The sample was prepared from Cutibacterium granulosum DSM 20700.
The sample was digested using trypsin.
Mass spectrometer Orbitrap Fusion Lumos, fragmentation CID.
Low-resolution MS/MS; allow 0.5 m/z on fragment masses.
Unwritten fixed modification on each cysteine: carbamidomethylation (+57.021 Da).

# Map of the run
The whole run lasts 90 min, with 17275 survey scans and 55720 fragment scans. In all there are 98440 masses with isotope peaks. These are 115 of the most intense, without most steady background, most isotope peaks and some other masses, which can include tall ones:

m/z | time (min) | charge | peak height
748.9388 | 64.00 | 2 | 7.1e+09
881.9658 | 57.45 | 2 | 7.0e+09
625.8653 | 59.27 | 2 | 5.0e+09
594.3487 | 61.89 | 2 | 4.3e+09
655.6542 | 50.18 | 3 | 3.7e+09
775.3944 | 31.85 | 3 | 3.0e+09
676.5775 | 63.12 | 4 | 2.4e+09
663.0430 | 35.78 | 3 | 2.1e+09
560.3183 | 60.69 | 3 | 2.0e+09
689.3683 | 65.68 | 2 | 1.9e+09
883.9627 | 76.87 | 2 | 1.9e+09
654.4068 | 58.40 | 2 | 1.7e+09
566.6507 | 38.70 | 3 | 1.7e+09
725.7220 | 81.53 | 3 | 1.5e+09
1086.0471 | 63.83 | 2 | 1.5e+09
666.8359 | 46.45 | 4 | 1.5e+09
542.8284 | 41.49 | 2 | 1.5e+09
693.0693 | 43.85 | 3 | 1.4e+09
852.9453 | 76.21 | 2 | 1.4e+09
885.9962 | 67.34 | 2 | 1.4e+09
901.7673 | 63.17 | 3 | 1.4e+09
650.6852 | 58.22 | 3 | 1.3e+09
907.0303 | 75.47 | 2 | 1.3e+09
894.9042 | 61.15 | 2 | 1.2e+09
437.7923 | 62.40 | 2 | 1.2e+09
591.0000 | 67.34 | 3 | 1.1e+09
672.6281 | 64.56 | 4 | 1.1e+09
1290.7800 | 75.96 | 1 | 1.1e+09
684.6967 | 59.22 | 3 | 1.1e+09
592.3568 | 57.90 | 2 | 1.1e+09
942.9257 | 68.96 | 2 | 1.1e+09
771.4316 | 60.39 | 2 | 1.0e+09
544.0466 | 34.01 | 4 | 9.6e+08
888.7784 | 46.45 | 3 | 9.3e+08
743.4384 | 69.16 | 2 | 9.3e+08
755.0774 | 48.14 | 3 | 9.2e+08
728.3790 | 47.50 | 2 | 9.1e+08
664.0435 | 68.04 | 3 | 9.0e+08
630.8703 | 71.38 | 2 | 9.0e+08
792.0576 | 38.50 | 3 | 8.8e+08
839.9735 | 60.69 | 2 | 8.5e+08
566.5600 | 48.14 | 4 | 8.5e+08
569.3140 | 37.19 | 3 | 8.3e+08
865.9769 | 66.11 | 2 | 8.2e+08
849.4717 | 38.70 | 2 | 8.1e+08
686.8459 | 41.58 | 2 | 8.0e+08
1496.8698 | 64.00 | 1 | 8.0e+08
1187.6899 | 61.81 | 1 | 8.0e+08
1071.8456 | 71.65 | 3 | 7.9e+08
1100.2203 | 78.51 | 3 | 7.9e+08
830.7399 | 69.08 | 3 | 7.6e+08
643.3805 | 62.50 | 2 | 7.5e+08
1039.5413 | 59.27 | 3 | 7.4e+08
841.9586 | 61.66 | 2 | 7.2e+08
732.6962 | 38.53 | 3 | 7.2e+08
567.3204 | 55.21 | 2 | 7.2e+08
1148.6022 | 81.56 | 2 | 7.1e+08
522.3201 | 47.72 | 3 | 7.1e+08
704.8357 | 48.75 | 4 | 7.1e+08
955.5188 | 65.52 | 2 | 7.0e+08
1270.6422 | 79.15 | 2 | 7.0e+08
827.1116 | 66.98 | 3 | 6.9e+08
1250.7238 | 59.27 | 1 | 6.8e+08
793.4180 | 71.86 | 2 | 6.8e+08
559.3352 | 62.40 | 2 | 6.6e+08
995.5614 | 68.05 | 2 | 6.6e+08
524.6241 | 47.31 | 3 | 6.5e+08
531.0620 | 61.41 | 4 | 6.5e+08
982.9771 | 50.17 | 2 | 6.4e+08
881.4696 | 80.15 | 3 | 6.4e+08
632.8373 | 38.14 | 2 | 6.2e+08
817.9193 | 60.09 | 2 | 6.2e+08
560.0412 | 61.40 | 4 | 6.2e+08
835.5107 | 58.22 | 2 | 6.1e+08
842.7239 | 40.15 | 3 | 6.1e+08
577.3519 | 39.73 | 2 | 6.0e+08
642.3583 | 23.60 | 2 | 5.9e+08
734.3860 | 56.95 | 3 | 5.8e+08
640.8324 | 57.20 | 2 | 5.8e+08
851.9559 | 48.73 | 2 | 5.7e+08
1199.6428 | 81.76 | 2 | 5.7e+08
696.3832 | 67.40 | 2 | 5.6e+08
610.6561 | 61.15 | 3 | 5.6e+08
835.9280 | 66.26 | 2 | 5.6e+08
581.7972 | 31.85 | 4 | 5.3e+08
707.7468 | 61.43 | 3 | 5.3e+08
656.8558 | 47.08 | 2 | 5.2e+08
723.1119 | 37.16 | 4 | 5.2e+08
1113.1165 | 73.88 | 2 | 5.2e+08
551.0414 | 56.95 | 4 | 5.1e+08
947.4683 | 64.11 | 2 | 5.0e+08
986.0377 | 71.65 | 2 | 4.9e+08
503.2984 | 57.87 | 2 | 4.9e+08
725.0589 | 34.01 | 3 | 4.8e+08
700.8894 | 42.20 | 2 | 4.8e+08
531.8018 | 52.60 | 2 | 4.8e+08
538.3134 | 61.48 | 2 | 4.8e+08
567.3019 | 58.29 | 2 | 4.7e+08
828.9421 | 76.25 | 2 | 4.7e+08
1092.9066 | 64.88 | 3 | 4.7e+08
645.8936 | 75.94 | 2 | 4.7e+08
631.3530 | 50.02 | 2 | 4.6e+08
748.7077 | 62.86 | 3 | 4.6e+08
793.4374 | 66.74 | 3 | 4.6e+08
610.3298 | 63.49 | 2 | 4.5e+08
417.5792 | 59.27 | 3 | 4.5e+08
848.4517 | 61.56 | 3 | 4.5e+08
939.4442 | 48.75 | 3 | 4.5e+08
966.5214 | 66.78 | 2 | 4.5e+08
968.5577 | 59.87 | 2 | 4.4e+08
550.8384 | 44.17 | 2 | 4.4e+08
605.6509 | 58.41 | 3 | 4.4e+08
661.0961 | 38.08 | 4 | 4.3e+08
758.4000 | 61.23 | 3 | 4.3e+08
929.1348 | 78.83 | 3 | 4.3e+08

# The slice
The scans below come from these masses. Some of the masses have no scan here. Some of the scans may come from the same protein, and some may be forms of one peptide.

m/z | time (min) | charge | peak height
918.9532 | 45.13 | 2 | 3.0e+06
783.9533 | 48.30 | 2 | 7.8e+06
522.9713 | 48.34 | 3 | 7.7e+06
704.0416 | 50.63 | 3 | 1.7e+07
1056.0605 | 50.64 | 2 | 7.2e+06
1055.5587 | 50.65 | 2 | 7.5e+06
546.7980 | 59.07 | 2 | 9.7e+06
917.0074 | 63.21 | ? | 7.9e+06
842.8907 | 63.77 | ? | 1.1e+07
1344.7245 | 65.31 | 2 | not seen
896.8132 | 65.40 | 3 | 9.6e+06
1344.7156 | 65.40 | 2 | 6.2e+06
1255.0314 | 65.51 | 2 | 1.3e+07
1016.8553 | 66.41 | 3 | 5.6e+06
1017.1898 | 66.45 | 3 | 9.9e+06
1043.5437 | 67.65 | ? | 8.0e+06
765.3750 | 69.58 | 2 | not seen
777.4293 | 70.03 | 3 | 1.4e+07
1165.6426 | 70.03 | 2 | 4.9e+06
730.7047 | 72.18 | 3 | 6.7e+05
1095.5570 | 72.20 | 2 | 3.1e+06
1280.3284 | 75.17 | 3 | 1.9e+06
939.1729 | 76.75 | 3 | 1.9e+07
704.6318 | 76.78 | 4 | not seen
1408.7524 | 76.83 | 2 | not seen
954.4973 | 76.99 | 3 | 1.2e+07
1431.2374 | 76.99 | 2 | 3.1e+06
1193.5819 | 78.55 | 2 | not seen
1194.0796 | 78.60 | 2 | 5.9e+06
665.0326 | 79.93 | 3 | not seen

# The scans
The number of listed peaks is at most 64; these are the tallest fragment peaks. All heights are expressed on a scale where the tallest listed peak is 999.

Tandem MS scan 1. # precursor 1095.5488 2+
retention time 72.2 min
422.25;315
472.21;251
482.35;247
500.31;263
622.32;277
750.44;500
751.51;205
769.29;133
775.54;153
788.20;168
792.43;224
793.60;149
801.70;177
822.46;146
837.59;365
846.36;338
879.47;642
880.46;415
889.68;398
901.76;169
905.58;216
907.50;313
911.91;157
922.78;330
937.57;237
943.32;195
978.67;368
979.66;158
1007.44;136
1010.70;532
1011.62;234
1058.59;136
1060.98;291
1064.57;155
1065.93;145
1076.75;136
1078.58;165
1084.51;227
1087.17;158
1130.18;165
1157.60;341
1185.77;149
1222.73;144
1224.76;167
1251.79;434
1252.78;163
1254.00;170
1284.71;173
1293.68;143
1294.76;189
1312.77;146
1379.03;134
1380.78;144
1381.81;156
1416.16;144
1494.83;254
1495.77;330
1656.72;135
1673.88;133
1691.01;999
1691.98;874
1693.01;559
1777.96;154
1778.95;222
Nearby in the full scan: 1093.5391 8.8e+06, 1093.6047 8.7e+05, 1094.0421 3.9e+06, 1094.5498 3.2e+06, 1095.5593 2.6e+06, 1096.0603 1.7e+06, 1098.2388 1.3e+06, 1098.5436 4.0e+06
Peak identities: 422.25 [y4]; 622.32 [y6 +SI]; 750.44 [y7 +Q]; 879.47 [y8 +E]; 978.67 [y9 +V]; 1251.79 [y11 +CL]; 1380.78 [y12 +E]; 1494.83 [y13 +N]; 1691.01 [y15 +PV]; 846.36 [y15²⁺]; 1777.96 [y16 +S]; 889.68 [y16²⁺]; 1010.70 [y18²⁺ +EL]; 500.31 [b5]; 1673.88 [y15-NH3]; 482.35 [b5-H2O]; 792.43 [b8-H2O]; 1293.68 [b12-H2O]; 1294.76 [b12-NH3]; 472.21 [a5]; 751.51 [y7 M+1]; 793.60 [b8-H2O M+1]; 880.46 [y8 M+1]; 979.66 [y9 M+1]; 1252.78 [y11 M+1]; 1381.81 [y12 M+1]; 1691.98 [y15 M+1]
Rank 1: GLELSPVNECLVEQSIAGFK (fairly confident, 90%)

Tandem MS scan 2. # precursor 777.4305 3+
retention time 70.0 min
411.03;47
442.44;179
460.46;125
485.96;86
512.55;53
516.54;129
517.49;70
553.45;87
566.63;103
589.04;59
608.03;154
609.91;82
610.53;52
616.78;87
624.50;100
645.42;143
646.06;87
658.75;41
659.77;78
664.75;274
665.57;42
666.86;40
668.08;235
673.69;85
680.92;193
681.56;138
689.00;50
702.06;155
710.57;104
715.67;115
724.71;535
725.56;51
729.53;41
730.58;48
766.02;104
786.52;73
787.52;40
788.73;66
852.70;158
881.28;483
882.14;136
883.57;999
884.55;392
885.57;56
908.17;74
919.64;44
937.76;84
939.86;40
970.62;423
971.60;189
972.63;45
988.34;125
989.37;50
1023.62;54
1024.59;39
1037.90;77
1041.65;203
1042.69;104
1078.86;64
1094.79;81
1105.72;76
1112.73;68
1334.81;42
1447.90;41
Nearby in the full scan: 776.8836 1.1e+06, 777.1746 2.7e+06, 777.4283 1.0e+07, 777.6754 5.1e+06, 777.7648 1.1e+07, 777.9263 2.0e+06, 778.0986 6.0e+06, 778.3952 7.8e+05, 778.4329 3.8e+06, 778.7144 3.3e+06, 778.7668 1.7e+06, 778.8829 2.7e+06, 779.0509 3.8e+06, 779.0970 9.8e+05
Peak identities: 516.54 [y4]; 729.53 [y6 +NV]; 786.52 [y7 +G]; 883.57 [y8 +P]; 442.44 [y8²⁺]; 970.62 [y9 +S]; 485.96 [y9²⁺]; 1041.65 [y10 +A]; 1112.73 [y11 +A]; 919.64 [b8]; 460.46 [b8²⁺]; 1105.72 [b10 +DA]; 553.45 [b10²⁺]; 609.91 [b11²⁺ +L]; 645.42 [b12²⁺ +A]; 680.92 [b13²⁺ +A]; 1447.90 [b14 +S]; 724.71 [b14²⁺]; 908.17 [b18²⁺]; 1078.86 [b21²⁺ +DLL]; 1023.62 [y10-H2O]; 715.67 [b14-H2O²⁺]; 787.52 [y7 M+1]; 884.55 [y8 M+1]; 971.60 [y9 M+1]; 1042.69 [y10 M+1]
Rank 1: LAHIIELEDALAASPGNVDLLR (confident, 99%)

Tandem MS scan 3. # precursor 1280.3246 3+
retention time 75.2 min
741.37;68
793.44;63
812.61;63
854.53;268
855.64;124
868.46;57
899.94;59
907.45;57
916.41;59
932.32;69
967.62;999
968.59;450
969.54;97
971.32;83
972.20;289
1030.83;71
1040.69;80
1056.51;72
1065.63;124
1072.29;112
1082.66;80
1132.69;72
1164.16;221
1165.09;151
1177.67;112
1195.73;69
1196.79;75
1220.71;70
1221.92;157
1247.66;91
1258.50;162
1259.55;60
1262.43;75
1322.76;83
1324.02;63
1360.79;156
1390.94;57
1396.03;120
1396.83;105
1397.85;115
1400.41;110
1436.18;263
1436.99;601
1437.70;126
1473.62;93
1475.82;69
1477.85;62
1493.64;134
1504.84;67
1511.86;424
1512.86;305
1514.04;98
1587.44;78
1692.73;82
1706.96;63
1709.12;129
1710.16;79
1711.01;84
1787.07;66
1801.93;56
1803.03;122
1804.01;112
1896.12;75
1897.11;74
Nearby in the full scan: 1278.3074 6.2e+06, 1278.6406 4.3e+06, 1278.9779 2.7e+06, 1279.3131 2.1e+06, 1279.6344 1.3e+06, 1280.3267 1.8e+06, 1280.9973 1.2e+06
Peak identities: no assignments
Rank 1: not identified

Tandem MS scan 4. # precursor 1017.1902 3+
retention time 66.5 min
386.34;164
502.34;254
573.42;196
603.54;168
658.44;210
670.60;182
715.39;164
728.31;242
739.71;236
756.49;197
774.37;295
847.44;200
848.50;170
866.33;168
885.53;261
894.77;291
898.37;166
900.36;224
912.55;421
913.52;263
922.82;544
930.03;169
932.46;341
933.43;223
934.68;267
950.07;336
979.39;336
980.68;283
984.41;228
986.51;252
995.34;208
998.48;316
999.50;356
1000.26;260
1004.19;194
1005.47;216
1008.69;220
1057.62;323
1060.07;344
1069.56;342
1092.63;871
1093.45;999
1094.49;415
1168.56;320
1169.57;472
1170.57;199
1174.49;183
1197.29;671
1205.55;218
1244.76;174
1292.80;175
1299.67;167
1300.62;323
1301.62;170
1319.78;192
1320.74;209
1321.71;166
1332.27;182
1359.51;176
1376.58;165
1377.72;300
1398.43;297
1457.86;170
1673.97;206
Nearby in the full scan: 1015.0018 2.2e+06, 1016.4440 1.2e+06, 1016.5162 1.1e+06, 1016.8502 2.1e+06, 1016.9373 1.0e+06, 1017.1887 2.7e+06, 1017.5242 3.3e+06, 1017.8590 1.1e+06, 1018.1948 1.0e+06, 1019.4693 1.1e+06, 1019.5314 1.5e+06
Peak identities: 502.34 [y4]; 573.42 [y5 +A]; 932.46 [y8 +DDE]; 1092.63 [y9 +C]; 1205.55 [y10 +I]; 603.54 [y10²⁺]; 1319.78 [y12 +GG]; 1376.58 [y13 +G]; 739.71 [y14²⁺ +T]; 1197.29 [y23²⁺]; 756.49 [b7]; 1244.76 [b11]; 1673.97 [b16]; 866.33 [b17²⁺ +G]; 922.82 [b19²⁺ +GG]; 979.39 [b20²⁺ +I]; 1174.49 [b23²⁺ +CDD]; 1332.27 [b26²⁺ +EAD]; 1359.51 [y13-NH3]; 885.53 [b18-H2O²⁺ or a8]; 933.43 [y8 M+1]
Rank 1: LGYPLIVR(+0.98)PAYTLGGTGGGICDDEADLVR (leaning, 65%); alternatively LGYPLIVRPAYTLGGTGGGICDDEADLVR via the M+1 peak (doubtful, 10%)

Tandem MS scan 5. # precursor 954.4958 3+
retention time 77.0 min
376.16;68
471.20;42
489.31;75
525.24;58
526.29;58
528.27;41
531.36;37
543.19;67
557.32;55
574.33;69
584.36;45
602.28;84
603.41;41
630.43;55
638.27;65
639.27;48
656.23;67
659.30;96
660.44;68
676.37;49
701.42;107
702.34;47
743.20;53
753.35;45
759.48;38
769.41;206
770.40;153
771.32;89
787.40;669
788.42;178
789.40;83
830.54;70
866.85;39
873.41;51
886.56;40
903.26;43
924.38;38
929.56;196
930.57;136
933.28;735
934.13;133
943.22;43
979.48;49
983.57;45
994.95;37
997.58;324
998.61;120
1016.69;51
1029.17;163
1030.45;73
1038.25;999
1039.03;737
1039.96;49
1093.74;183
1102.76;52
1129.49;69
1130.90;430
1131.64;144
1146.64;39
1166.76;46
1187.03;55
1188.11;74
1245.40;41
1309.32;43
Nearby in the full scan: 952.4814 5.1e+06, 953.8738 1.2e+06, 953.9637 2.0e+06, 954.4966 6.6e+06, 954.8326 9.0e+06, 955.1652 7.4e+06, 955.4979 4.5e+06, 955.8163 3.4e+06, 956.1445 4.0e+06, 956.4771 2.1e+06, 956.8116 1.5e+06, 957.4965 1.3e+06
Peak identities: 531.36 [y5]; 630.43 [y6 +V]; 701.42 [y7 +A]; 830.54 [y8 +E]; 929.56 [y9 +V]; 933.28 [y18²⁺]; 1038.25 [y20²⁺ +PI]; 1130.90 [y22²⁺ +GQ]; 489.31 [b4]; 602.28 [b5 +L]; 659.30 [b6 +G]; 787.40 [b7 +Q]; 997.58 [b9 +PI]; 1016.69 [b19²⁺]; 1029.17 [y20-H2O²⁺]; 471.20 [b4-H2O]; 769.41 [b7-H2O]; 574.33 [a5]; 603.41 [b5 M+1]; 702.34 [y7 M+1]; 788.42 [b7 M+1]; 930.57 [y9 M+1]; 998.61 [b9 M+1]
Rank 1: LMEDLGQPIPSSDIVHTVVEAVEVGAR (fairly confident, 90%)

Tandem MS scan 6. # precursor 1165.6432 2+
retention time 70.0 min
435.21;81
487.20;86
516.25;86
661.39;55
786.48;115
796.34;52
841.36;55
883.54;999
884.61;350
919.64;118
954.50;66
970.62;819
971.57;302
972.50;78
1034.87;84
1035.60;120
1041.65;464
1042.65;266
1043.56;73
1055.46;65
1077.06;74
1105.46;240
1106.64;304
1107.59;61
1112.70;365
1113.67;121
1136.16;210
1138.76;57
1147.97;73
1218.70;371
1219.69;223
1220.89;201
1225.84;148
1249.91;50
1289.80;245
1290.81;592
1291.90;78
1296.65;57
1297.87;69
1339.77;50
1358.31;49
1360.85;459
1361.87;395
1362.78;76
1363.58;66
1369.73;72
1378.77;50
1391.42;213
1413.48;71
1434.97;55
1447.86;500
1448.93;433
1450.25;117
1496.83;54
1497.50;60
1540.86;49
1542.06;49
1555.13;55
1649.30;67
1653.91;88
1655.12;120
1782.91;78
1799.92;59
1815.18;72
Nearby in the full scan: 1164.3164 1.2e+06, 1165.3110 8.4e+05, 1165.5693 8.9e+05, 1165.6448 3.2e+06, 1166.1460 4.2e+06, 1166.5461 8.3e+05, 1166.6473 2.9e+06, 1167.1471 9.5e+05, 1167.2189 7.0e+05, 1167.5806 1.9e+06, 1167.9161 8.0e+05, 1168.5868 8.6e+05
Same neutral mass as scan 2, at another charge and at about the same time. The peaks in common include that scan's b8, b14, y4, y7, y8, y9, y10 and y11.
Peak identities: 516.25 [y4]; 786.48 [y7 +GNV]; 883.54 [y8 +P]; 970.62 [y9 +S]; 1041.65 [y10 +A]; 1112.70 [y11 +A]; 1225.84 [y12 +L]; 1540.86 [y15 +EDA]; 1653.91 [y16 +L]; 1782.91 [y17 +E]; 435.21 [b4]; 919.64 [b8]; 1218.70 [b11 +DAL]; 1289.80 [b12 +A]; 1360.85 [b13 +A]; 1447.86 [b14 +S]; 1815.18 [b18]; 884.61 [y8 M+1]; 971.57 [y9 M+1]; 1042.65 [y10 M+1]; 1113.67 [y11 M+1]; 1219.69 [b11 M+1]; 1361.87 [b13 M+1]; 1448.93 [b14 M+1]
Rank 1: LAHIIELEDALAASPGNVDLLR (confident, 99%)

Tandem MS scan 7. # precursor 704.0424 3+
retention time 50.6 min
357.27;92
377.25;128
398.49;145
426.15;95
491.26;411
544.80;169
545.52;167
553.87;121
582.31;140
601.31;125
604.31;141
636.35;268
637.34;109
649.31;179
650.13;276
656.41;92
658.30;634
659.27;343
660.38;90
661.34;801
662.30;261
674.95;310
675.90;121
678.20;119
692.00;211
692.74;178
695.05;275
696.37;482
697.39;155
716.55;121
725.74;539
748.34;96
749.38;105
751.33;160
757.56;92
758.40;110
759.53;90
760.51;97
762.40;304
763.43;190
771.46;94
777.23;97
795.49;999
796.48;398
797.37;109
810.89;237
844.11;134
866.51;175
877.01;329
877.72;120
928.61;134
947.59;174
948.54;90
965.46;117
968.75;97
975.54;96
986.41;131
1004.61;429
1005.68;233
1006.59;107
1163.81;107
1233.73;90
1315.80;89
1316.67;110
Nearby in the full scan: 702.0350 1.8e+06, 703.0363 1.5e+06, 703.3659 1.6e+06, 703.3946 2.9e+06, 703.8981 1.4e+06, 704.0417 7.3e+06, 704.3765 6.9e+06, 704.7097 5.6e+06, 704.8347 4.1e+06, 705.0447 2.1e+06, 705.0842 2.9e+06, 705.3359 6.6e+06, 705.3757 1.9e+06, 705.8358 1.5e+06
Peak identities: 377.25 [y3 +MAR]; 491.26 [y4 +N]; 604.31 [y5 +L]; 661.34 [y6 +G]; 762.40 [y7 +T]; 947.59 [y9 +GQ]; 1004.61 [y10 +G]; 1315.80 [y13 +PTL]; 658.30 [y13²⁺]; 696.37 [b6]; 795.49 [b7 +V]; 398.49 [b7²⁺]; 553.87 [b10²⁺ +PTL]; 1163.81 [b11 +G]; 582.31 [b11²⁺]; 674.95 [b13²⁺ +GQ]; 725.74 [b14²⁺ +T]; 968.75 [b19²⁺]; 975.54 [b9-H2O]; 544.80 [b10-H2O²⁺]; 716.55 [b14-H2O²⁺]; 662.30 [y6 M+1]; 697.39 [b6 M+1]; 763.43 [y7 M+1]; 796.48 [b7 M+1]; 948.54 [y9 M+1]; 1005.68 [y10 M+1]
Rank 1: ERPEAIVPTLGGQTGLNMAR (confident, 99%)

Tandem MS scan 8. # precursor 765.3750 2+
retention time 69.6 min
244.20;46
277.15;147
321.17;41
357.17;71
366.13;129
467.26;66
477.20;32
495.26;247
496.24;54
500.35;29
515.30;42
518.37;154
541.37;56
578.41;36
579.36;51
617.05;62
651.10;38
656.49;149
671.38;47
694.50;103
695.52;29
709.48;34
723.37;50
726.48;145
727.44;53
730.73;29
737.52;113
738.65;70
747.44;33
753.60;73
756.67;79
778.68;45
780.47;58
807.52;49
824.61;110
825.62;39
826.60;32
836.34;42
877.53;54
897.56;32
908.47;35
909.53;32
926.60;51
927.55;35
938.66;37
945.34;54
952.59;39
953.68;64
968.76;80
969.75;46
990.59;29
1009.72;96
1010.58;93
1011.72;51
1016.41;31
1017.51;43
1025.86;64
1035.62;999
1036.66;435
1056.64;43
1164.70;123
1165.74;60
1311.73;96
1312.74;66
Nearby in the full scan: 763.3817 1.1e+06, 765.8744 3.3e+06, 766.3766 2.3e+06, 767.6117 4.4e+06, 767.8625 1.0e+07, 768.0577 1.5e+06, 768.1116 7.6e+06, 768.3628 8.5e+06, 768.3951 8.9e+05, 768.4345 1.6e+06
Peak identities: 579.36 [y5]; 694.50 [y6 +D]; 807.52 [y7 +L]; 938.66 [y8 +M]; 1035.62 [y9 +P]; 518.37 [y9²⁺]; 1164.70 [y10 +E]; 1311.73 [y11 +F]; 656.49 [y11²⁺]; 366.13 [b3 +SMF]; 495.26 [b4 +E]; 723.37 [b6 +PM]; 836.34 [b7 +L]; 1017.51 [y9-H2O]; 477.20 [b4-H2O]; 467.26 [a4]; 496.24 [b4 M+1]; 695.52 [y6 M+1]; 1036.66 [y9 M+1]; 1165.74 [y10 M+1]
Rank 1: SMFEPMLDYVVAK (confident, 99%)

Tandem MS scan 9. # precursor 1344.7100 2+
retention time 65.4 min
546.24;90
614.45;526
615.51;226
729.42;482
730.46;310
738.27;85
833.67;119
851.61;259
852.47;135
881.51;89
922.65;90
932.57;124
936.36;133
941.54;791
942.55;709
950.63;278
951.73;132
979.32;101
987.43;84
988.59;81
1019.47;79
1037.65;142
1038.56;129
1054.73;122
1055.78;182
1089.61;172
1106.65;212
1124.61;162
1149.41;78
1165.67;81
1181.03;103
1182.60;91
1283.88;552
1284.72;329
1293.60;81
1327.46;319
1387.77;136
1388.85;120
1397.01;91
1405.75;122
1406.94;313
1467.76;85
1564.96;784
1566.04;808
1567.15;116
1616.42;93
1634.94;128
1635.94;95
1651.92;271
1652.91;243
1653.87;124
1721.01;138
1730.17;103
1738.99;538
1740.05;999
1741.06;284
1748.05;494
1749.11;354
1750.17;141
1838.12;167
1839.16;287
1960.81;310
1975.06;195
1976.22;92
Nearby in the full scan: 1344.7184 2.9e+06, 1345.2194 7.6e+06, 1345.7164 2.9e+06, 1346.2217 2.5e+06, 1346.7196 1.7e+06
Peak identities: 614.45 [y5]; 729.42 [y6 +D]; 941.54 [y8 +PD]; 1054.73 [y9 +L]; 1182.60 [y10 +Q]; 1283.88 [y11 +T]; 1397.01 [y12 +I]; 1467.76 [y13 +A]; 1564.96 [y14 +P]; 1651.92 [y15 +S]; 1738.99 [y16 +S]; 1838.12 [y17 +V]; 1975.06 [y18 +H]; 851.61 [b8]; 950.63 [b9 +V]; 1037.65 [b10 +S]; 1124.61 [b11 +S]; 1405.75 [b14 +PAI]; 1634.94 [b16 +TQ]; 1748.05 [b17 +L]; 1165.67 [y10-NH3]; 1721.01 [y16-H2O]; 979.32 [y18-H2O²⁺]; 833.67 [b8-H2O]; 932.57 [b9-H2O]; 1019.47 [b10-H2O]; 1106.65 [b11-H2O]; 1387.77 [b14-H2O]; 922.65 [a9]; 615.51 [y5 M+1]; 852.47 [b8 M+1]; 951.73 [b9 M+1]; 1284.72 [y11 M+1]; 1388.85 [b14-H2O M+1]; 1566.04 [y14 M+1]; 1635.94 [b16 M+1]; 1652.91 [y15 M+1]; 1749.11 [b17 M+1]; 1976.22 [y18 M+1]
Rank 1: SLEIGVDHVSSPAITQLPDDVLVQR (confident, 99%)

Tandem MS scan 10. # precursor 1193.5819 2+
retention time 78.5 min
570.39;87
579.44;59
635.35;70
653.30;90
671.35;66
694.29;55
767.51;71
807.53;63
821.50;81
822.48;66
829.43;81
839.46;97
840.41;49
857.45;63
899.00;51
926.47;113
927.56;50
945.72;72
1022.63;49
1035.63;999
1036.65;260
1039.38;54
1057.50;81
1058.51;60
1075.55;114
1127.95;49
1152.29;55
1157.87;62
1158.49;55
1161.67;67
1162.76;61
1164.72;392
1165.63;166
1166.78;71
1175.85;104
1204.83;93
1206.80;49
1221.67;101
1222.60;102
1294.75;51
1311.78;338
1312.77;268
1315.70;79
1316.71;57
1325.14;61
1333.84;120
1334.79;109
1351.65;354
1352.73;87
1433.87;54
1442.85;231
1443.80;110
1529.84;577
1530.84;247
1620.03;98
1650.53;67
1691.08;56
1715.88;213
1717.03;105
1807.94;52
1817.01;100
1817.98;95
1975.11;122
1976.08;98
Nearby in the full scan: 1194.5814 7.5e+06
Compared with scan 8, this peptide measures about 856.41 Da heavier. Recurring here: that scan's y5, y7, y9, y10 and y11. Moved by the same mass: scan 8's b3 to 1222.60 (b11 here), b4 to 1351.65 (b12 here).
Peak identities: 579.44 [y5]; 807.53 [y7 +LD]; 1035.63 [y9 +PM]; 1164.72 [y10 +E]; 1311.78 [y11 +F]; 1442.85 [y12 +M]; 1529.84 [y13 +S]; 1715.88 [y14 +W]; 1817.01 [y15 +T]; 1975.11 [y17 +GT]; 570.39 [b6]; 671.35 [b7 +T]; 857.45 [b8 +W]; 1075.55 [b10 +SM]; 1222.60 [b11 +F]; 1351.65 [b12 +E]; 1807.94 [b16]; 1294.75 [y11-NH3]; 653.30 [b7-H2O]; 839.46 [b8-H2O]; 926.47 [b9-H2O]; 1057.50 [b10-H2O]; 829.43 [a8]; 1036.65 [y9 M+1]; 1165.63 [y10 M+1]; 1312.77 [y11 M+1]; 1352.73 [b12 M+1]; 1443.80 [y12 M+1]; 1530.84 [y13 M+1]; 1717.03 [y14 M+1]; 1817.98 [y15 M+1]; 1976.08 [y17 M+1]
Rank 1: NPVTGTTWSMFEPMLDYVVAK (confident, 99%)

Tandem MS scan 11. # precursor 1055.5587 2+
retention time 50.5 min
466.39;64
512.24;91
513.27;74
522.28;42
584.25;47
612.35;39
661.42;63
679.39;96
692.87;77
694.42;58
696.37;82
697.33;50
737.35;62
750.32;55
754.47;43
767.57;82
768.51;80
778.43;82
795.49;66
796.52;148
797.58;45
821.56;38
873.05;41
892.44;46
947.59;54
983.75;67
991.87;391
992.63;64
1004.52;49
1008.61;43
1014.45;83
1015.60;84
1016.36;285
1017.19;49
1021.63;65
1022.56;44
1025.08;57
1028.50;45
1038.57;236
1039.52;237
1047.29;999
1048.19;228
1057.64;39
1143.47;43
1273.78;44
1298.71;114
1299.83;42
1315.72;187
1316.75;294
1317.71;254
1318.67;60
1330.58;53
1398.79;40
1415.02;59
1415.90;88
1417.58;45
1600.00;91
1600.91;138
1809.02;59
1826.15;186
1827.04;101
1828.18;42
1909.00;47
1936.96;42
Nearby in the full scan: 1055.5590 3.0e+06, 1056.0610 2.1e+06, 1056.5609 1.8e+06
Same neutral mass as scan 7, in a different charge state and at about the same time. Shared peaks include scan 7's b6, b7, y6, y9, y10 and y13.
Peak identities: 661.42 [y6]; 947.59 [y9 +GQT]; 1004.52 [y10 +G]; 1315.72 [y13 +PTL]; 512.24 [b4]; 696.37 [b6 +AI]; 795.49 [b7 +V]; 892.44 [b8 +P]; 1298.71 [y13-NH3]; 679.39 [b6-NH3]; 778.43 [b7-NH3]; 1330.58 [b13-H2O]; 767.57 [a7]; 1299.83 [y13-NH3 M+1]
Rank 1: ERPEAIVPTLGGQTGLNMAR (fairly confident, 90%)

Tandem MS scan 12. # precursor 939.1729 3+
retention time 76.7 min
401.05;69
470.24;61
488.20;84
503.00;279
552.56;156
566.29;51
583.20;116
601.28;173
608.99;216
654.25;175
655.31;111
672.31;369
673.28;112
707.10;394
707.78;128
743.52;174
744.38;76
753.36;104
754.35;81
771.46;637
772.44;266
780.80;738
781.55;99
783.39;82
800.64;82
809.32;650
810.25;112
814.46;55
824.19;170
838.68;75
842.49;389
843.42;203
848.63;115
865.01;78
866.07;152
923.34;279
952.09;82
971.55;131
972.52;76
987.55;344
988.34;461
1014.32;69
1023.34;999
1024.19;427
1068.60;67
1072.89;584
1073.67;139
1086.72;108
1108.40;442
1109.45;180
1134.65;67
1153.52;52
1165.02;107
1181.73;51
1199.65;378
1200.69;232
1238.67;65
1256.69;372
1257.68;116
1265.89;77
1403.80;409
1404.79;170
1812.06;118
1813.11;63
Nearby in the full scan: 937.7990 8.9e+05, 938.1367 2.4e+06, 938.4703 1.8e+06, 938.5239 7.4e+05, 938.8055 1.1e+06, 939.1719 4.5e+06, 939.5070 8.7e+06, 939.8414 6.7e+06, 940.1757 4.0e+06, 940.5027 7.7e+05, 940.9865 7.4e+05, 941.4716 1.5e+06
Peak identities: 503.00 [y9²⁺]; 552.56 [y10²⁺ +V]; 608.99 [y11²⁺ +L]; 707.10 [y13²⁺ +PV]; 780.80 [y14²⁺ +F]; 809.32 [y15²⁺ +G]; 923.34 [y17²⁺ +DL]; 987.55 [y18²⁺ +E]; 1023.34 [y19²⁺ +A]; 1072.89 [y20²⁺ +V]; 1108.40 [y21²⁺ +A]; 1165.02 [y22²⁺ +L]; 488.20 [b5]; 601.28 [b6 +L]; 672.31 [b7 +A]; 771.46 [b8 +V]; 842.49 [b9 +A]; 971.55 [b10 +E]; 1199.65 [b12 +DL]; 1256.69 [b13 +G]; 1403.80 [b14 +F]; 1812.06 [b18]; 1014.32 [y19-H2O²⁺]; 470.24 [b5-H2O]; 753.36 [b8-H2O]; 1068.60 [b11-H2O]; 1181.73 [b12-H2O]; 1238.67 [b13-H2O]; 743.52 [a8]; 814.46 [a9]; 1086.72 [y10-NH3 or b11]; 673.28 [b7 M+1]; 772.44 [b8 M+1]; 843.42 [b9 M+1]; 972.52 [b10 M+1]; 1200.69 [b12 M+1]; 1257.68 [b13 M+1]; 1404.79 [b14 M+1]; 1813.11 [b18 M+1]
Rank 1: SAEEALAVAEDLGFPVLVRPSYVIGGR (confident, 99%)

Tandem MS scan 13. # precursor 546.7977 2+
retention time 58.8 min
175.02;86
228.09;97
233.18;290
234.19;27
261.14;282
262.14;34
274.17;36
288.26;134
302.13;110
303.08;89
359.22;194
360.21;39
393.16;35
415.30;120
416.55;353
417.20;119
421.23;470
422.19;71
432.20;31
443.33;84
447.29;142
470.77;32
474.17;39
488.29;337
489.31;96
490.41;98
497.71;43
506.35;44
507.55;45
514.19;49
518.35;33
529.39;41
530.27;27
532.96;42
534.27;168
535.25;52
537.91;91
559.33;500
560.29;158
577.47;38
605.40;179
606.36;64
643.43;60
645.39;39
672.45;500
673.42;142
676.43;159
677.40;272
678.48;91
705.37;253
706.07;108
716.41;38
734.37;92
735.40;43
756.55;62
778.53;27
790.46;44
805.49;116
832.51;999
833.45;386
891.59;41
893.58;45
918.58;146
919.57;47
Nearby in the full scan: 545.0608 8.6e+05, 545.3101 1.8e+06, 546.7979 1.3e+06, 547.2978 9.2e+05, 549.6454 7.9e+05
Peak identities: 175.02 [y1 +R]; 288.26 [y2 +L]; 359.22 [y3 +A]; 488.29 [y4 +E]; 559.33 [y5 +A]; 672.45 [y6 +L]; 832.51 [y7 +C]; 416.55 [y7²⁺]; 490.41 [y8²⁺ +F]; 261.14 [b2 +LF]; 421.23 [b3 +C]; 534.27 [b4 +L]; 605.40 [b5 +A]; 734.37 [b6 +E]; 805.49 [b7 +A]; 918.58 [b8 +L]; 716.41 [b6-H2O]; 233.18 [a2]; 393.16 [a3]; 506.35 [a4]; 537.91 [parent-H2O²⁺]; 360.21 [y3 M+1]; 422.19 [b3 M+1]; 489.31 [y4 M+1]; 535.25 [b4 M+1]; 560.29 [y5 M+1]; 606.36 [b5 M+1]; 673.42 [y6 M+1]; 735.40 [b6 M+1]; 833.45 [y7 M+1]; 919.57 [b8 M+1]
Rank 1: LFCLAEALR (confident, 99%)

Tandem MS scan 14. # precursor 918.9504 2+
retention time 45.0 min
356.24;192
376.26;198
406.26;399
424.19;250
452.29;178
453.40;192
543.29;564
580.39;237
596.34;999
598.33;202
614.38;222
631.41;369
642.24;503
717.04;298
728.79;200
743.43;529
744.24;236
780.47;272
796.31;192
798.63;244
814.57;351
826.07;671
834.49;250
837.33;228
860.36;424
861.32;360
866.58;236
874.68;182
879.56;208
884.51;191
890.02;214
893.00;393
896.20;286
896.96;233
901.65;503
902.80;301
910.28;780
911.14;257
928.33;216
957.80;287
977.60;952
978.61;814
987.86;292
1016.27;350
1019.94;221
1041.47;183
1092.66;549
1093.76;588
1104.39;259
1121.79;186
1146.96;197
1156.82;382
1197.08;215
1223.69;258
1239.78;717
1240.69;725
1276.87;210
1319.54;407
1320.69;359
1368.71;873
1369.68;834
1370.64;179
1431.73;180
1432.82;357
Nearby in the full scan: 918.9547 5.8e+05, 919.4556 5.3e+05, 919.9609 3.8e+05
Peak identities: 406.26 [y3 +CVK]; 543.29 [y4 +H]; 642.24 [y5 +V]; 743.43 [y6 +T]; 814.57 [y7 +A]; 977.60 [y8 +Y]; 1092.66 [y9 +D]; 1239.78 [y10 +F]; 1368.71 [y11 +E]; 356.24 [b4]; 598.33 [b6 +IE]; 860.36 [b8 +FD]; 1431.73 [b13]; 452.29 [b5-NH3]; 580.39 [b6-H2O]; 910.28 [parent-H2O²⁺]; 744.24 [y6 M+1]; 1369.68 [y11 M+1]
Rank 1: IGQGIEFDYATVHCVK (confident, 99%)

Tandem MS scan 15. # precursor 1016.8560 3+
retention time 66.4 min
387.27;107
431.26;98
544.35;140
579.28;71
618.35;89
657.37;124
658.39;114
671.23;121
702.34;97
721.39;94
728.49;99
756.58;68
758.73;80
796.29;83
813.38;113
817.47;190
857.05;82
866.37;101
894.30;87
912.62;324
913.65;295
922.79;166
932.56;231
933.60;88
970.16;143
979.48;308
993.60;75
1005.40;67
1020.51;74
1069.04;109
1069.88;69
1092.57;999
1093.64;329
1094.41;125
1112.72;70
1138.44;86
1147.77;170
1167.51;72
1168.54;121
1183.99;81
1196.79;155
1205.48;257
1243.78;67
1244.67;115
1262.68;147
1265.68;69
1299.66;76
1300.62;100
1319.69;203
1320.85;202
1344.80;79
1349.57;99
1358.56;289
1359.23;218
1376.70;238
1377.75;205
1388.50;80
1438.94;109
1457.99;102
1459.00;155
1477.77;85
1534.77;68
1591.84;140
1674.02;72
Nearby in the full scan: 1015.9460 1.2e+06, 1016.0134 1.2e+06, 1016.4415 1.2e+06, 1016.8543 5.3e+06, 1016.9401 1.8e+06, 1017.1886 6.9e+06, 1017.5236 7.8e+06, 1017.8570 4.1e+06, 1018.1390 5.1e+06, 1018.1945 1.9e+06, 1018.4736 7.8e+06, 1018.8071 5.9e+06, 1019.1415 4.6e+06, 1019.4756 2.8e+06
Peak identities: 387.27 [y3 +LVR]; 702.34 [y6 +EAD]; 817.47 [y7 +D]; 932.56 [y8 +D]; 1092.57 [y9 +C]; 1262.68 [y11 +GI]; 1319.69 [y12 +G]; 1376.70 [y13 +G]; 1477.77 [y14 +T]; 1534.77 [y15 +G]; 1591.84 [y16 +G]; 796.29 [y16²⁺]; 1020.51 [y20²⁺]; 1069.04 [y21²⁺ +P]; 1196.79 [y23²⁺ +VR]; 1358.56 [y26²⁺ +PLI]; 431.26 [b4]; 544.35 [b5 +L]; 657.37 [b6 +I]; 756.58 [b7 +V]; 912.62 [b8 +R]; 1243.78 [b11 +PAY]; 1344.80 [b12 +T]; 1457.99 [b13 +L]; 894.30 [b18²⁺]; 922.79 [b19²⁺ +G]; 1388.50 [b27²⁺]; 970.16 [b20-H2O²⁺]; 979.48 [b20²⁺ or y28³⁺]; 933.60 [y8 M+1]; 1093.64 [y9 M+1]; 1320.85 [y12 M+1]; 1377.75 [y13 M+1]
Rank 1: LGYPLIVRPAYTLGGTGGGICDDEADLVR (confident, 99%)

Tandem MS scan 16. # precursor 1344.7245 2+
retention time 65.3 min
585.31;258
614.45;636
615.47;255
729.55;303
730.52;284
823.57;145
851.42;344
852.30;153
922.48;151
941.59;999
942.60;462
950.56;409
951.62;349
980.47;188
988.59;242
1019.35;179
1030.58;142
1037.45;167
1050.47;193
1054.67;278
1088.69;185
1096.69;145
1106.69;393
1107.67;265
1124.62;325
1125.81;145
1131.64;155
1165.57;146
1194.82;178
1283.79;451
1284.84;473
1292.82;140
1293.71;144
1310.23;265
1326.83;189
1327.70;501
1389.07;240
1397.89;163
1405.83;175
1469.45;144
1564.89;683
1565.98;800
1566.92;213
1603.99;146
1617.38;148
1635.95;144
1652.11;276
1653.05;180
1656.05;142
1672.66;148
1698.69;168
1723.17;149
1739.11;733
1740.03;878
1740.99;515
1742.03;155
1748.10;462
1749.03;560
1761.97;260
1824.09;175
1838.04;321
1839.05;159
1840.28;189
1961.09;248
The same precursor as scan 9 and at about the same time. The peaks in common include scan 9's y6, y8, y9, y11, y14, y15, y16 and y17.
Peak identities: 614.45 [y5]; 729.55 [y6 +D]; 941.59 [y8 +PD]; 1054.67 [y9 +L]; 1283.79 [y11 +TQ]; 1564.89 [y14 +PAI]; 1652.11 [y15 +S]; 1739.11 [y16 +S]; 1838.04 [y17 +V]; 851.42 [b8]; 950.56 [b9 +V]; 1037.45 [b10 +S]; 1124.62 [b11 +S]; 1292.82 [b13 +PA]; 1405.83 [b14 +I]; 1748.10 [b17 +TQL]; 1106.69 [b11-H2O]; 823.57 [a8]; 922.48 [a9]; 1096.69 [a11]; 615.47 [y5 M+1]; 852.30 [b8 M+1]; 942.60 [y8 M+1]; 1107.67 [b11-H2O M+1]; 1125.81 [b11 M+1]; 1565.98 [y14 M+1]; 1653.05 [y15 M+1]; 1740.03 [y16 M+1]; 1749.03 [b17 M+1]; 1839.05 [y17 M+1]
Rank 1: SLEIGVDHVSSPAITQLPDDVLVQR (fairly confident, 90%)

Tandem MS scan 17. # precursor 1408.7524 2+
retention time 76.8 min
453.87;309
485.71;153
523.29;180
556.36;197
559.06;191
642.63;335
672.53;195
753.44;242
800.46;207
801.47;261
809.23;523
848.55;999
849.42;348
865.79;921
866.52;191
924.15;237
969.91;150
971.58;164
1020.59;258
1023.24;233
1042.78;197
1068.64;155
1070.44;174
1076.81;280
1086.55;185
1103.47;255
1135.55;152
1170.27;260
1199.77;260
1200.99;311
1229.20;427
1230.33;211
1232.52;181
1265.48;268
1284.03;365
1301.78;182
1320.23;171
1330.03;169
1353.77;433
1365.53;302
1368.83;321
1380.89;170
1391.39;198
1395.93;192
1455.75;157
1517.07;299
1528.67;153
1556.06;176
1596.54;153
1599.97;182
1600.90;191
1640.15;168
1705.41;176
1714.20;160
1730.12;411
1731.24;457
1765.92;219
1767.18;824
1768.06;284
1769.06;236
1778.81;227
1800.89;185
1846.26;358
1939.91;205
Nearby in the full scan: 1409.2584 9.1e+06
Peak identities: 848.55 [y8]; 1103.47 [y10 +VR]; 809.23 [y15²⁺]; 1730.12 [y16 +L]; 865.79 [y16²⁺]; 1023.24 [y19²⁺ +AED]; 672.53 [b7]; 971.58 [b10 +VAE]; 1086.55 [b11 +D]; 1076.81 [b21²⁺]; 1395.93 [y13-NH3]; 753.44 [b8-H2O]; 1068.64 [b11-H2O]; 1199.77 [b12 or y11-NH3]; 1599.97 [b16 or y15-NH3]; 849.42 [y8 M+1]; 1731.24 [y16 M+1]
Rank 1: SAEEALAVAEDLGFPVLVRPSYVIGGR via the M+1 peak (fairly confident, 90%)

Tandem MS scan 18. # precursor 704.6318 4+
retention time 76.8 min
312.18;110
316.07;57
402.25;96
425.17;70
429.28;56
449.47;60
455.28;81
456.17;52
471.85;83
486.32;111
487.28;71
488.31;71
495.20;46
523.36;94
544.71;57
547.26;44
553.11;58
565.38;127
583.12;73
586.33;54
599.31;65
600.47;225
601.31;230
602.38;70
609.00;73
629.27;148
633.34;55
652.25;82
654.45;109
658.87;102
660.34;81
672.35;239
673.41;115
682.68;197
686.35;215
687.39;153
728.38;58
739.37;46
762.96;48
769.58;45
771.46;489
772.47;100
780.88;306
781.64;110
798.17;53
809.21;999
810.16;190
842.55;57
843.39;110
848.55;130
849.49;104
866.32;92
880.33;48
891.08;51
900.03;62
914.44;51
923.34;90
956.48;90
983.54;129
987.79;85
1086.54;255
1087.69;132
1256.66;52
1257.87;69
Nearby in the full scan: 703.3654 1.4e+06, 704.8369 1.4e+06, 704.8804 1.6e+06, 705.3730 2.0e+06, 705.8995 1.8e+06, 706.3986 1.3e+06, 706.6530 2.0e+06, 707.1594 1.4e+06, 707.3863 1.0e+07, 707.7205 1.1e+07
Same neutral mass as scan 12, at another charge and at about the same time. The peaks in common include scan 12's b8, b9, b13, y11²⁺, y14²⁺, y15²⁺, y17²⁺ and y18²⁺.
Peak identities: 402.25 [y4]; 848.55 [y8]; 609.00 [y11²⁺ +LVR]; 471.85 [y13³⁺ +PV]; 780.88 [y14²⁺ +F]; 809.21 [y15²⁺ +G]; 923.34 [y17²⁺ +DL]; 987.79 [y18²⁺ +E]; 682.68 [y19³⁺ +A]; 601.31 [b6]; 672.35 [b7 +A]; 771.46 [b8 +V]; 842.55 [b9 +A]; 486.32 [b10²⁺ +E]; 1086.54 [b11 +D]; 1256.66 [b13 +LG]; 629.27 [b13²⁺]; 658.87 [y18³⁺ or y12²⁺]; 602.38 [b6 M+1]; 673.41 [b7 M+1]; 772.47 [b8 M+1]; 1087.69 [b11 M+1]
Rank 1: SAEEALAVAEDLGFPVLVRPSYVIGGR (confident, 98%)

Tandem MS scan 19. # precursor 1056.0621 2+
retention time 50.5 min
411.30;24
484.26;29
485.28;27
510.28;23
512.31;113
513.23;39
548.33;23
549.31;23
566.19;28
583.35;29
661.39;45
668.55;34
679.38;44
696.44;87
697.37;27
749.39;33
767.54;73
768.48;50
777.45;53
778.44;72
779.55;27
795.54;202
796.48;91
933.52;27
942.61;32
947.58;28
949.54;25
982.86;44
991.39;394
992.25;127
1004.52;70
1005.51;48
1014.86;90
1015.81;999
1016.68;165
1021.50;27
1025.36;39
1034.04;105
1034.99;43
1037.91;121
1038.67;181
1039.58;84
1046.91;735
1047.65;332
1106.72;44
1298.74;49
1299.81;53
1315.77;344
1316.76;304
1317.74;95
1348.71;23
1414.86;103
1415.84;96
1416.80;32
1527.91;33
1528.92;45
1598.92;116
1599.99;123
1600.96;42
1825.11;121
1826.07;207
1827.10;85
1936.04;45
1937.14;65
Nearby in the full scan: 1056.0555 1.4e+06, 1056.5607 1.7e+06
Peak identities: 661.39 [y6]; 947.58 [y9 +GQT]; 1004.52 [y10 +G]; 1315.77 [y13 +PTL]; 1414.86 [y14 +V]; 1527.91 [y15 +I]; 1598.92 [y16 +A]; 1825.11 [y18 +PE]; 991.39 [y19²⁺ +R]; 512.31 [b4]; 583.35 [b5 +A]; 696.44 [b6 +I]; 795.54 [b7 +V]; 1106.72 [b10 +PTL]; 1348.71 [b13 +GGQ]; 1936.04 [b19]; 1298.74 [y13-NH3]; 566.19 [b5-NH3]; 679.38 [b6-NH3]; 777.45 [b7-H2O]; 778.44 [b7-NH3]; 484.26 [a4]; 668.55 [a6]; 767.54 [a7]; 1046.91 [parent-H2O²⁺]; 513.23 [b4 M+1]; 697.37 [b6 M+1]; 779.55 [b7-NH3 M+1]; 796.48 [b7 M+1]; 1005.51 [y10 M+1]; 1316.76 [y13 M+1]; 1415.84 [y14 M+1]; 1599.99 [y16 M+1]; 1937.14 [b19 M+1]
Rank 1: ERPEAIVPTLGGQTGLNMAR via the M+1 peak (confident, 99%)

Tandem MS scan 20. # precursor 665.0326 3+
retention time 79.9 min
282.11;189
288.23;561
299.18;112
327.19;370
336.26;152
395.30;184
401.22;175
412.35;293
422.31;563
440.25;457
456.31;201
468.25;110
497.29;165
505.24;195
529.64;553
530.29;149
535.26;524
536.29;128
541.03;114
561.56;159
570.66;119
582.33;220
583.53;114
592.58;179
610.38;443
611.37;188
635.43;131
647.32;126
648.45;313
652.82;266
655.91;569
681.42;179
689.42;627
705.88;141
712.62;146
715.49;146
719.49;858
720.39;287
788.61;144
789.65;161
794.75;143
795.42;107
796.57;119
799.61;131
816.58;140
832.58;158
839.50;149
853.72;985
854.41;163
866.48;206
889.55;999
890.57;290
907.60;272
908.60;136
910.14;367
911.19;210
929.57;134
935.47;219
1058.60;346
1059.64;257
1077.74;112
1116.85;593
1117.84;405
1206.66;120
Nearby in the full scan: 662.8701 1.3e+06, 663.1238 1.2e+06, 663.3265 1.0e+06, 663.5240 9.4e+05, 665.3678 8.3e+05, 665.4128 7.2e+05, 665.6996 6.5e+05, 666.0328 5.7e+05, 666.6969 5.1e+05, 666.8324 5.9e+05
Peak identities: 288.23 [y2 +LR]; 401.22 [y3 +I]; 689.42 [y5 +CQ]; 935.47 [y7 +FV]; 468.25 [y7²⁺]; 866.48 [y14²⁺]; 505.24 [b4]; 715.49 [b6 +PI]; 816.58 [b7 +T]; 929.57 [b8 +L]; 1058.60 [b9 +E]; 529.64 [b9²⁺]; 652.82 [b11²⁺ +FV]; 853.72 [b14²⁺ +CQI]; 910.14 [b15²⁺ +L]; 456.31 [b8-H2O²⁺]; 1059.64 [b9 M+1]
Rank 1: VYIEPITLEFVCQILR (confident, 99%)

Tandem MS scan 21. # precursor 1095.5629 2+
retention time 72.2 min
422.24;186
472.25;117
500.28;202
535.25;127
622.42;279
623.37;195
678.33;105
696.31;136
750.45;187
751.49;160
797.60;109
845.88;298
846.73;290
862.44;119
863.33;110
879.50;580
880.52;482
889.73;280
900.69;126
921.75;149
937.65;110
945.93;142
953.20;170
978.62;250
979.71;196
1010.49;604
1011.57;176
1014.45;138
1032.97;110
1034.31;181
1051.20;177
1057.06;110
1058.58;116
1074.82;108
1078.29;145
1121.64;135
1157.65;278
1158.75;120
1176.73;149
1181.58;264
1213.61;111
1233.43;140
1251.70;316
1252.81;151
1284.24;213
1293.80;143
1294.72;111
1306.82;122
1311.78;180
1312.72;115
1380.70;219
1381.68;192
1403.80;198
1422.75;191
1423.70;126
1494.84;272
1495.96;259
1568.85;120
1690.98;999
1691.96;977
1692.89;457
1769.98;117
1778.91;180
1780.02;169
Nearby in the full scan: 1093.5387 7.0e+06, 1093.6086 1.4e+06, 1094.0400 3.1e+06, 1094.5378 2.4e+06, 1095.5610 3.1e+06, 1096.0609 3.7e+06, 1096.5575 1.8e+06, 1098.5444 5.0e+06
The same precursor as scan 1 and at about the same time. The peaks in common include scan 1's y8, y9, y11, y12, y13, y15, y16²⁺ and y18²⁺.
Peak identities: 422.24 [y4]; 535.25 [y5 +I]; 622.42 [y6 +S]; 750.45 [y7 +Q]; 879.50 [y8 +E]; 978.62 [y9 +V]; 1251.70 [y11 +CL]; 1380.70 [y12 +E]; 1494.84 [y13 +N]; 797.60 [y14²⁺ +V]; 1690.98 [y15 +P]; 889.73 [y16²⁺ +S]; 1010.49 [y18²⁺ +EL]; 500.28 [b5]; 696.31 [b7 +PV]; 1311.78 [b12]; 1568.85 [b14 +EQ]; 862.44 [y8-NH3]; 1293.80 [b12-H2O]; 1422.75 [b13-H2O]; 472.25 [a5]; 979.71 [y9 M+1]; 1252.81 [y11 M+1]; 1312.72 [b12 M+1]; 1381.68 [y12 M+1]; 1495.96 [y13 M+1]; 1691.96 [y15 M+1]
Rank 1: GLELSPVNECLVEQSIAGFK (confident, 99%)

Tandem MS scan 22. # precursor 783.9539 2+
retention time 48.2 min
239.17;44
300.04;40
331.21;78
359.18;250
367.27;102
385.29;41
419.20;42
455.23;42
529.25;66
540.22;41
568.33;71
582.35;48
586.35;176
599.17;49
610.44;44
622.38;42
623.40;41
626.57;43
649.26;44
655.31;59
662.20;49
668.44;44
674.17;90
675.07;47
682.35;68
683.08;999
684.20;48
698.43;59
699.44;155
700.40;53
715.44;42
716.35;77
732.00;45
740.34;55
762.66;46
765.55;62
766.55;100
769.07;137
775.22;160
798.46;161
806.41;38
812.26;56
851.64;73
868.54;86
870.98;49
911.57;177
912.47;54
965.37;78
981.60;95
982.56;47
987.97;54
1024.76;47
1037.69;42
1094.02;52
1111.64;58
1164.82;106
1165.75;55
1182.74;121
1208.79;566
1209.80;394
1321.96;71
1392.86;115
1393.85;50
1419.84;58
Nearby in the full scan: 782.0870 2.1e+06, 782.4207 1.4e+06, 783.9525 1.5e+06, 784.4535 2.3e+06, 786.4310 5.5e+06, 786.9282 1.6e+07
Peak identities: 385.29 [y3 +PIR]; 529.25 [y5 +SG]; 586.35 [y6 +G]; 699.44 [y7 +L]; 798.46 [y8 +V]; 911.57 [y9 +L]; 1024.76 [y10 +I]; 1111.64 [y11 +S]; 1208.79 [y12 +P]; 683.08 [y13²⁺ +R]; 359.18 [b3 +SDR]; 868.54 [b8]; 981.60 [b9 +L]; 1182.74 [b12 +GSG]; 1392.86 [b14 +PI]; 367.27 [y3-H2O]; 568.33 [y6-H2O]; 682.35 [y7-NH3]; 674.17 [y13-H2O²⁺]; 331.21 [a3]; 775.22 [parent-H2O²⁺]; 700.40 [y7 M+1]; 912.47 [y9 M+1]; 982.56 [b9 M+1]; 1209.80 [y12 M+1]; 1393.85 [b14 M+1]
Rank 1: SDRPSILVLGSGPIR (confident, 99%)

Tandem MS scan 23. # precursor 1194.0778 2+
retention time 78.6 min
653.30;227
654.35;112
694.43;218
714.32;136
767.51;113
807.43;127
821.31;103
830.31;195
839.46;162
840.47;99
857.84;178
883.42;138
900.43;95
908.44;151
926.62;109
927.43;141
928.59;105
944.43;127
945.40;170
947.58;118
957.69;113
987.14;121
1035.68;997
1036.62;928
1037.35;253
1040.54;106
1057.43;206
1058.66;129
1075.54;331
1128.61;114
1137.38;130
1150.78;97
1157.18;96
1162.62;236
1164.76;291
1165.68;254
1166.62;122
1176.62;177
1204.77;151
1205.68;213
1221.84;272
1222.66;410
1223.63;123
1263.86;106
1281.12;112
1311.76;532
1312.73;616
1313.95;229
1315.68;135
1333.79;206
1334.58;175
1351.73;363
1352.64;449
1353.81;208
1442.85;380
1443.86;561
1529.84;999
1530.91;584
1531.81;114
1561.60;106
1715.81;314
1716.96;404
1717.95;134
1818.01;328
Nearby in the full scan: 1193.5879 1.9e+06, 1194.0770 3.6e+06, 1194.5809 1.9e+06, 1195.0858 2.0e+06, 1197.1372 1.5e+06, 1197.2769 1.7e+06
Peak identities: 694.43 [y6]; 807.43 [y7 +L]; 1035.68 [y9 +PM]; 1164.76 [y10 +E]; 1311.76 [y11 +F]; 1442.85 [y12 +M]; 1529.84 [y13 +S]; 1715.81 [y14 +W]; 944.43 [b9]; 1075.54 [b10 +M]; 1222.66 [b11 +F]; 1351.73 [b12 +E]; 839.46 [b8-H2O]; 926.62 [b9-H2O]; 927.43 [b9-NH3]; 1205.68 [b11-NH3]; 928.59 [b9-NH3 M+1]; 1165.68 [y10 M+1]; 1223.63 [b11 M+1]; 1530.91 [y13 M+1]; 1716.96 [y14 M+1]
Rank 1: NPVTGTTWSMFEPMLDYVVAK via the M+1 peak (fairly confident, 90%)

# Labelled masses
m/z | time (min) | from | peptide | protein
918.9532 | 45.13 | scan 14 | IGQGIEFDYATVHCVK | carB
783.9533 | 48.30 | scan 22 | SDRPSILVLGSGPIR | carB
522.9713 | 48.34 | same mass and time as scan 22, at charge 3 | SDRPSILVLGSGPIR | carB
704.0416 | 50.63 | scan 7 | ERPEAIVPTLGGQTGLNMAR | carB
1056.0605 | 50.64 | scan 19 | ERPEAIVPTLGGQTGLNMAR via the M+1 peak | carB
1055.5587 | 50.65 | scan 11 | ERPEAIVPTLGGQTGLNMAR | carB
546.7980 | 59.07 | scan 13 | LFCLAEALR | carB
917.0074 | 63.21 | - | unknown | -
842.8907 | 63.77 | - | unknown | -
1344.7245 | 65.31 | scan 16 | SLEIGVDHVSSPAITQLPDDVLVQR | carB
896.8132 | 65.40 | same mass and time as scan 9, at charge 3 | SLEIGVDHVSSPAITQLPDDVLVQR | carB
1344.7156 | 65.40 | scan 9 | SLEIGVDHVSSPAITQLPDDVLVQR | carB
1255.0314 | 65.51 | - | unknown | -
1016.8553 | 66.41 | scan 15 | LGYPLIVRPAYTLGGTGGGICDDEADLVR | carB
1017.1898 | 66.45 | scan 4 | LGYPLIVR(+0.98)PAYTLGGTGGGICDDEADLVR (uncertain) | carB, if the peptide is right
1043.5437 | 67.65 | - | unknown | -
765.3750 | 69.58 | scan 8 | SMFEPMLDYVVAK | carB
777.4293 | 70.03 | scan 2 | LAHIIELEDALAASPGNVDLLR | carB
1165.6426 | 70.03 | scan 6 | LAHIIELEDALAASPGNVDLLR | carB
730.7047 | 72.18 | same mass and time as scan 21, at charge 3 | GLELSPVNECLVEQSIAGFK | carB
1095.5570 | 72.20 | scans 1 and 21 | GLELSPVNECLVEQSIAGFK | carB
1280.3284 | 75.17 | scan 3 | unknown | -
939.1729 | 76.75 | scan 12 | SAEEALAVAEDLGFPVLVRPSYVIGGR | carB
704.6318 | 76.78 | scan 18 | SAEEALAVAEDLGFPVLVRPSYVIGGR | carB
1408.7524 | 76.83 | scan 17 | SAEEALAVAEDLGFPVLVRPSYVIGGR via the M+1 peak | carB
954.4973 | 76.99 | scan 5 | LMEDLGQPIPSSDIVHTVVEAVEVGAR | carB
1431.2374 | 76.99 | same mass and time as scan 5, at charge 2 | LMEDLGQPIPSSDIVHTVVEAVEVGAR | carB
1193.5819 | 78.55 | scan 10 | NPVTGTTWSMFEPMLDYVVAK | carB
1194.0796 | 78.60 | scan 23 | NPVTGTTWSMFEPMLDYVVAK via the M+1 peak | carB
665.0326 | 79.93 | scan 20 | VYIEPITLEFVCQILR | carB

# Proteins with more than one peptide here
- Scans 1, 2, 5, 6, 7, 8, 9, 10, 11, 12, 13, 14, 15, 16, 17, 18, 19, 20, 21, 22 and 23: 13 peptides of Carbamoyl phosphate synthase large chain (carB, A0A9X5LSU7). These scans cover residues 64-79, 81-100, 135-190, 195-214, 336-356, 399-423, 432-440, 462-483, 549-579 and 689-715 of its 1062 residues. Scan 4 may belong here too.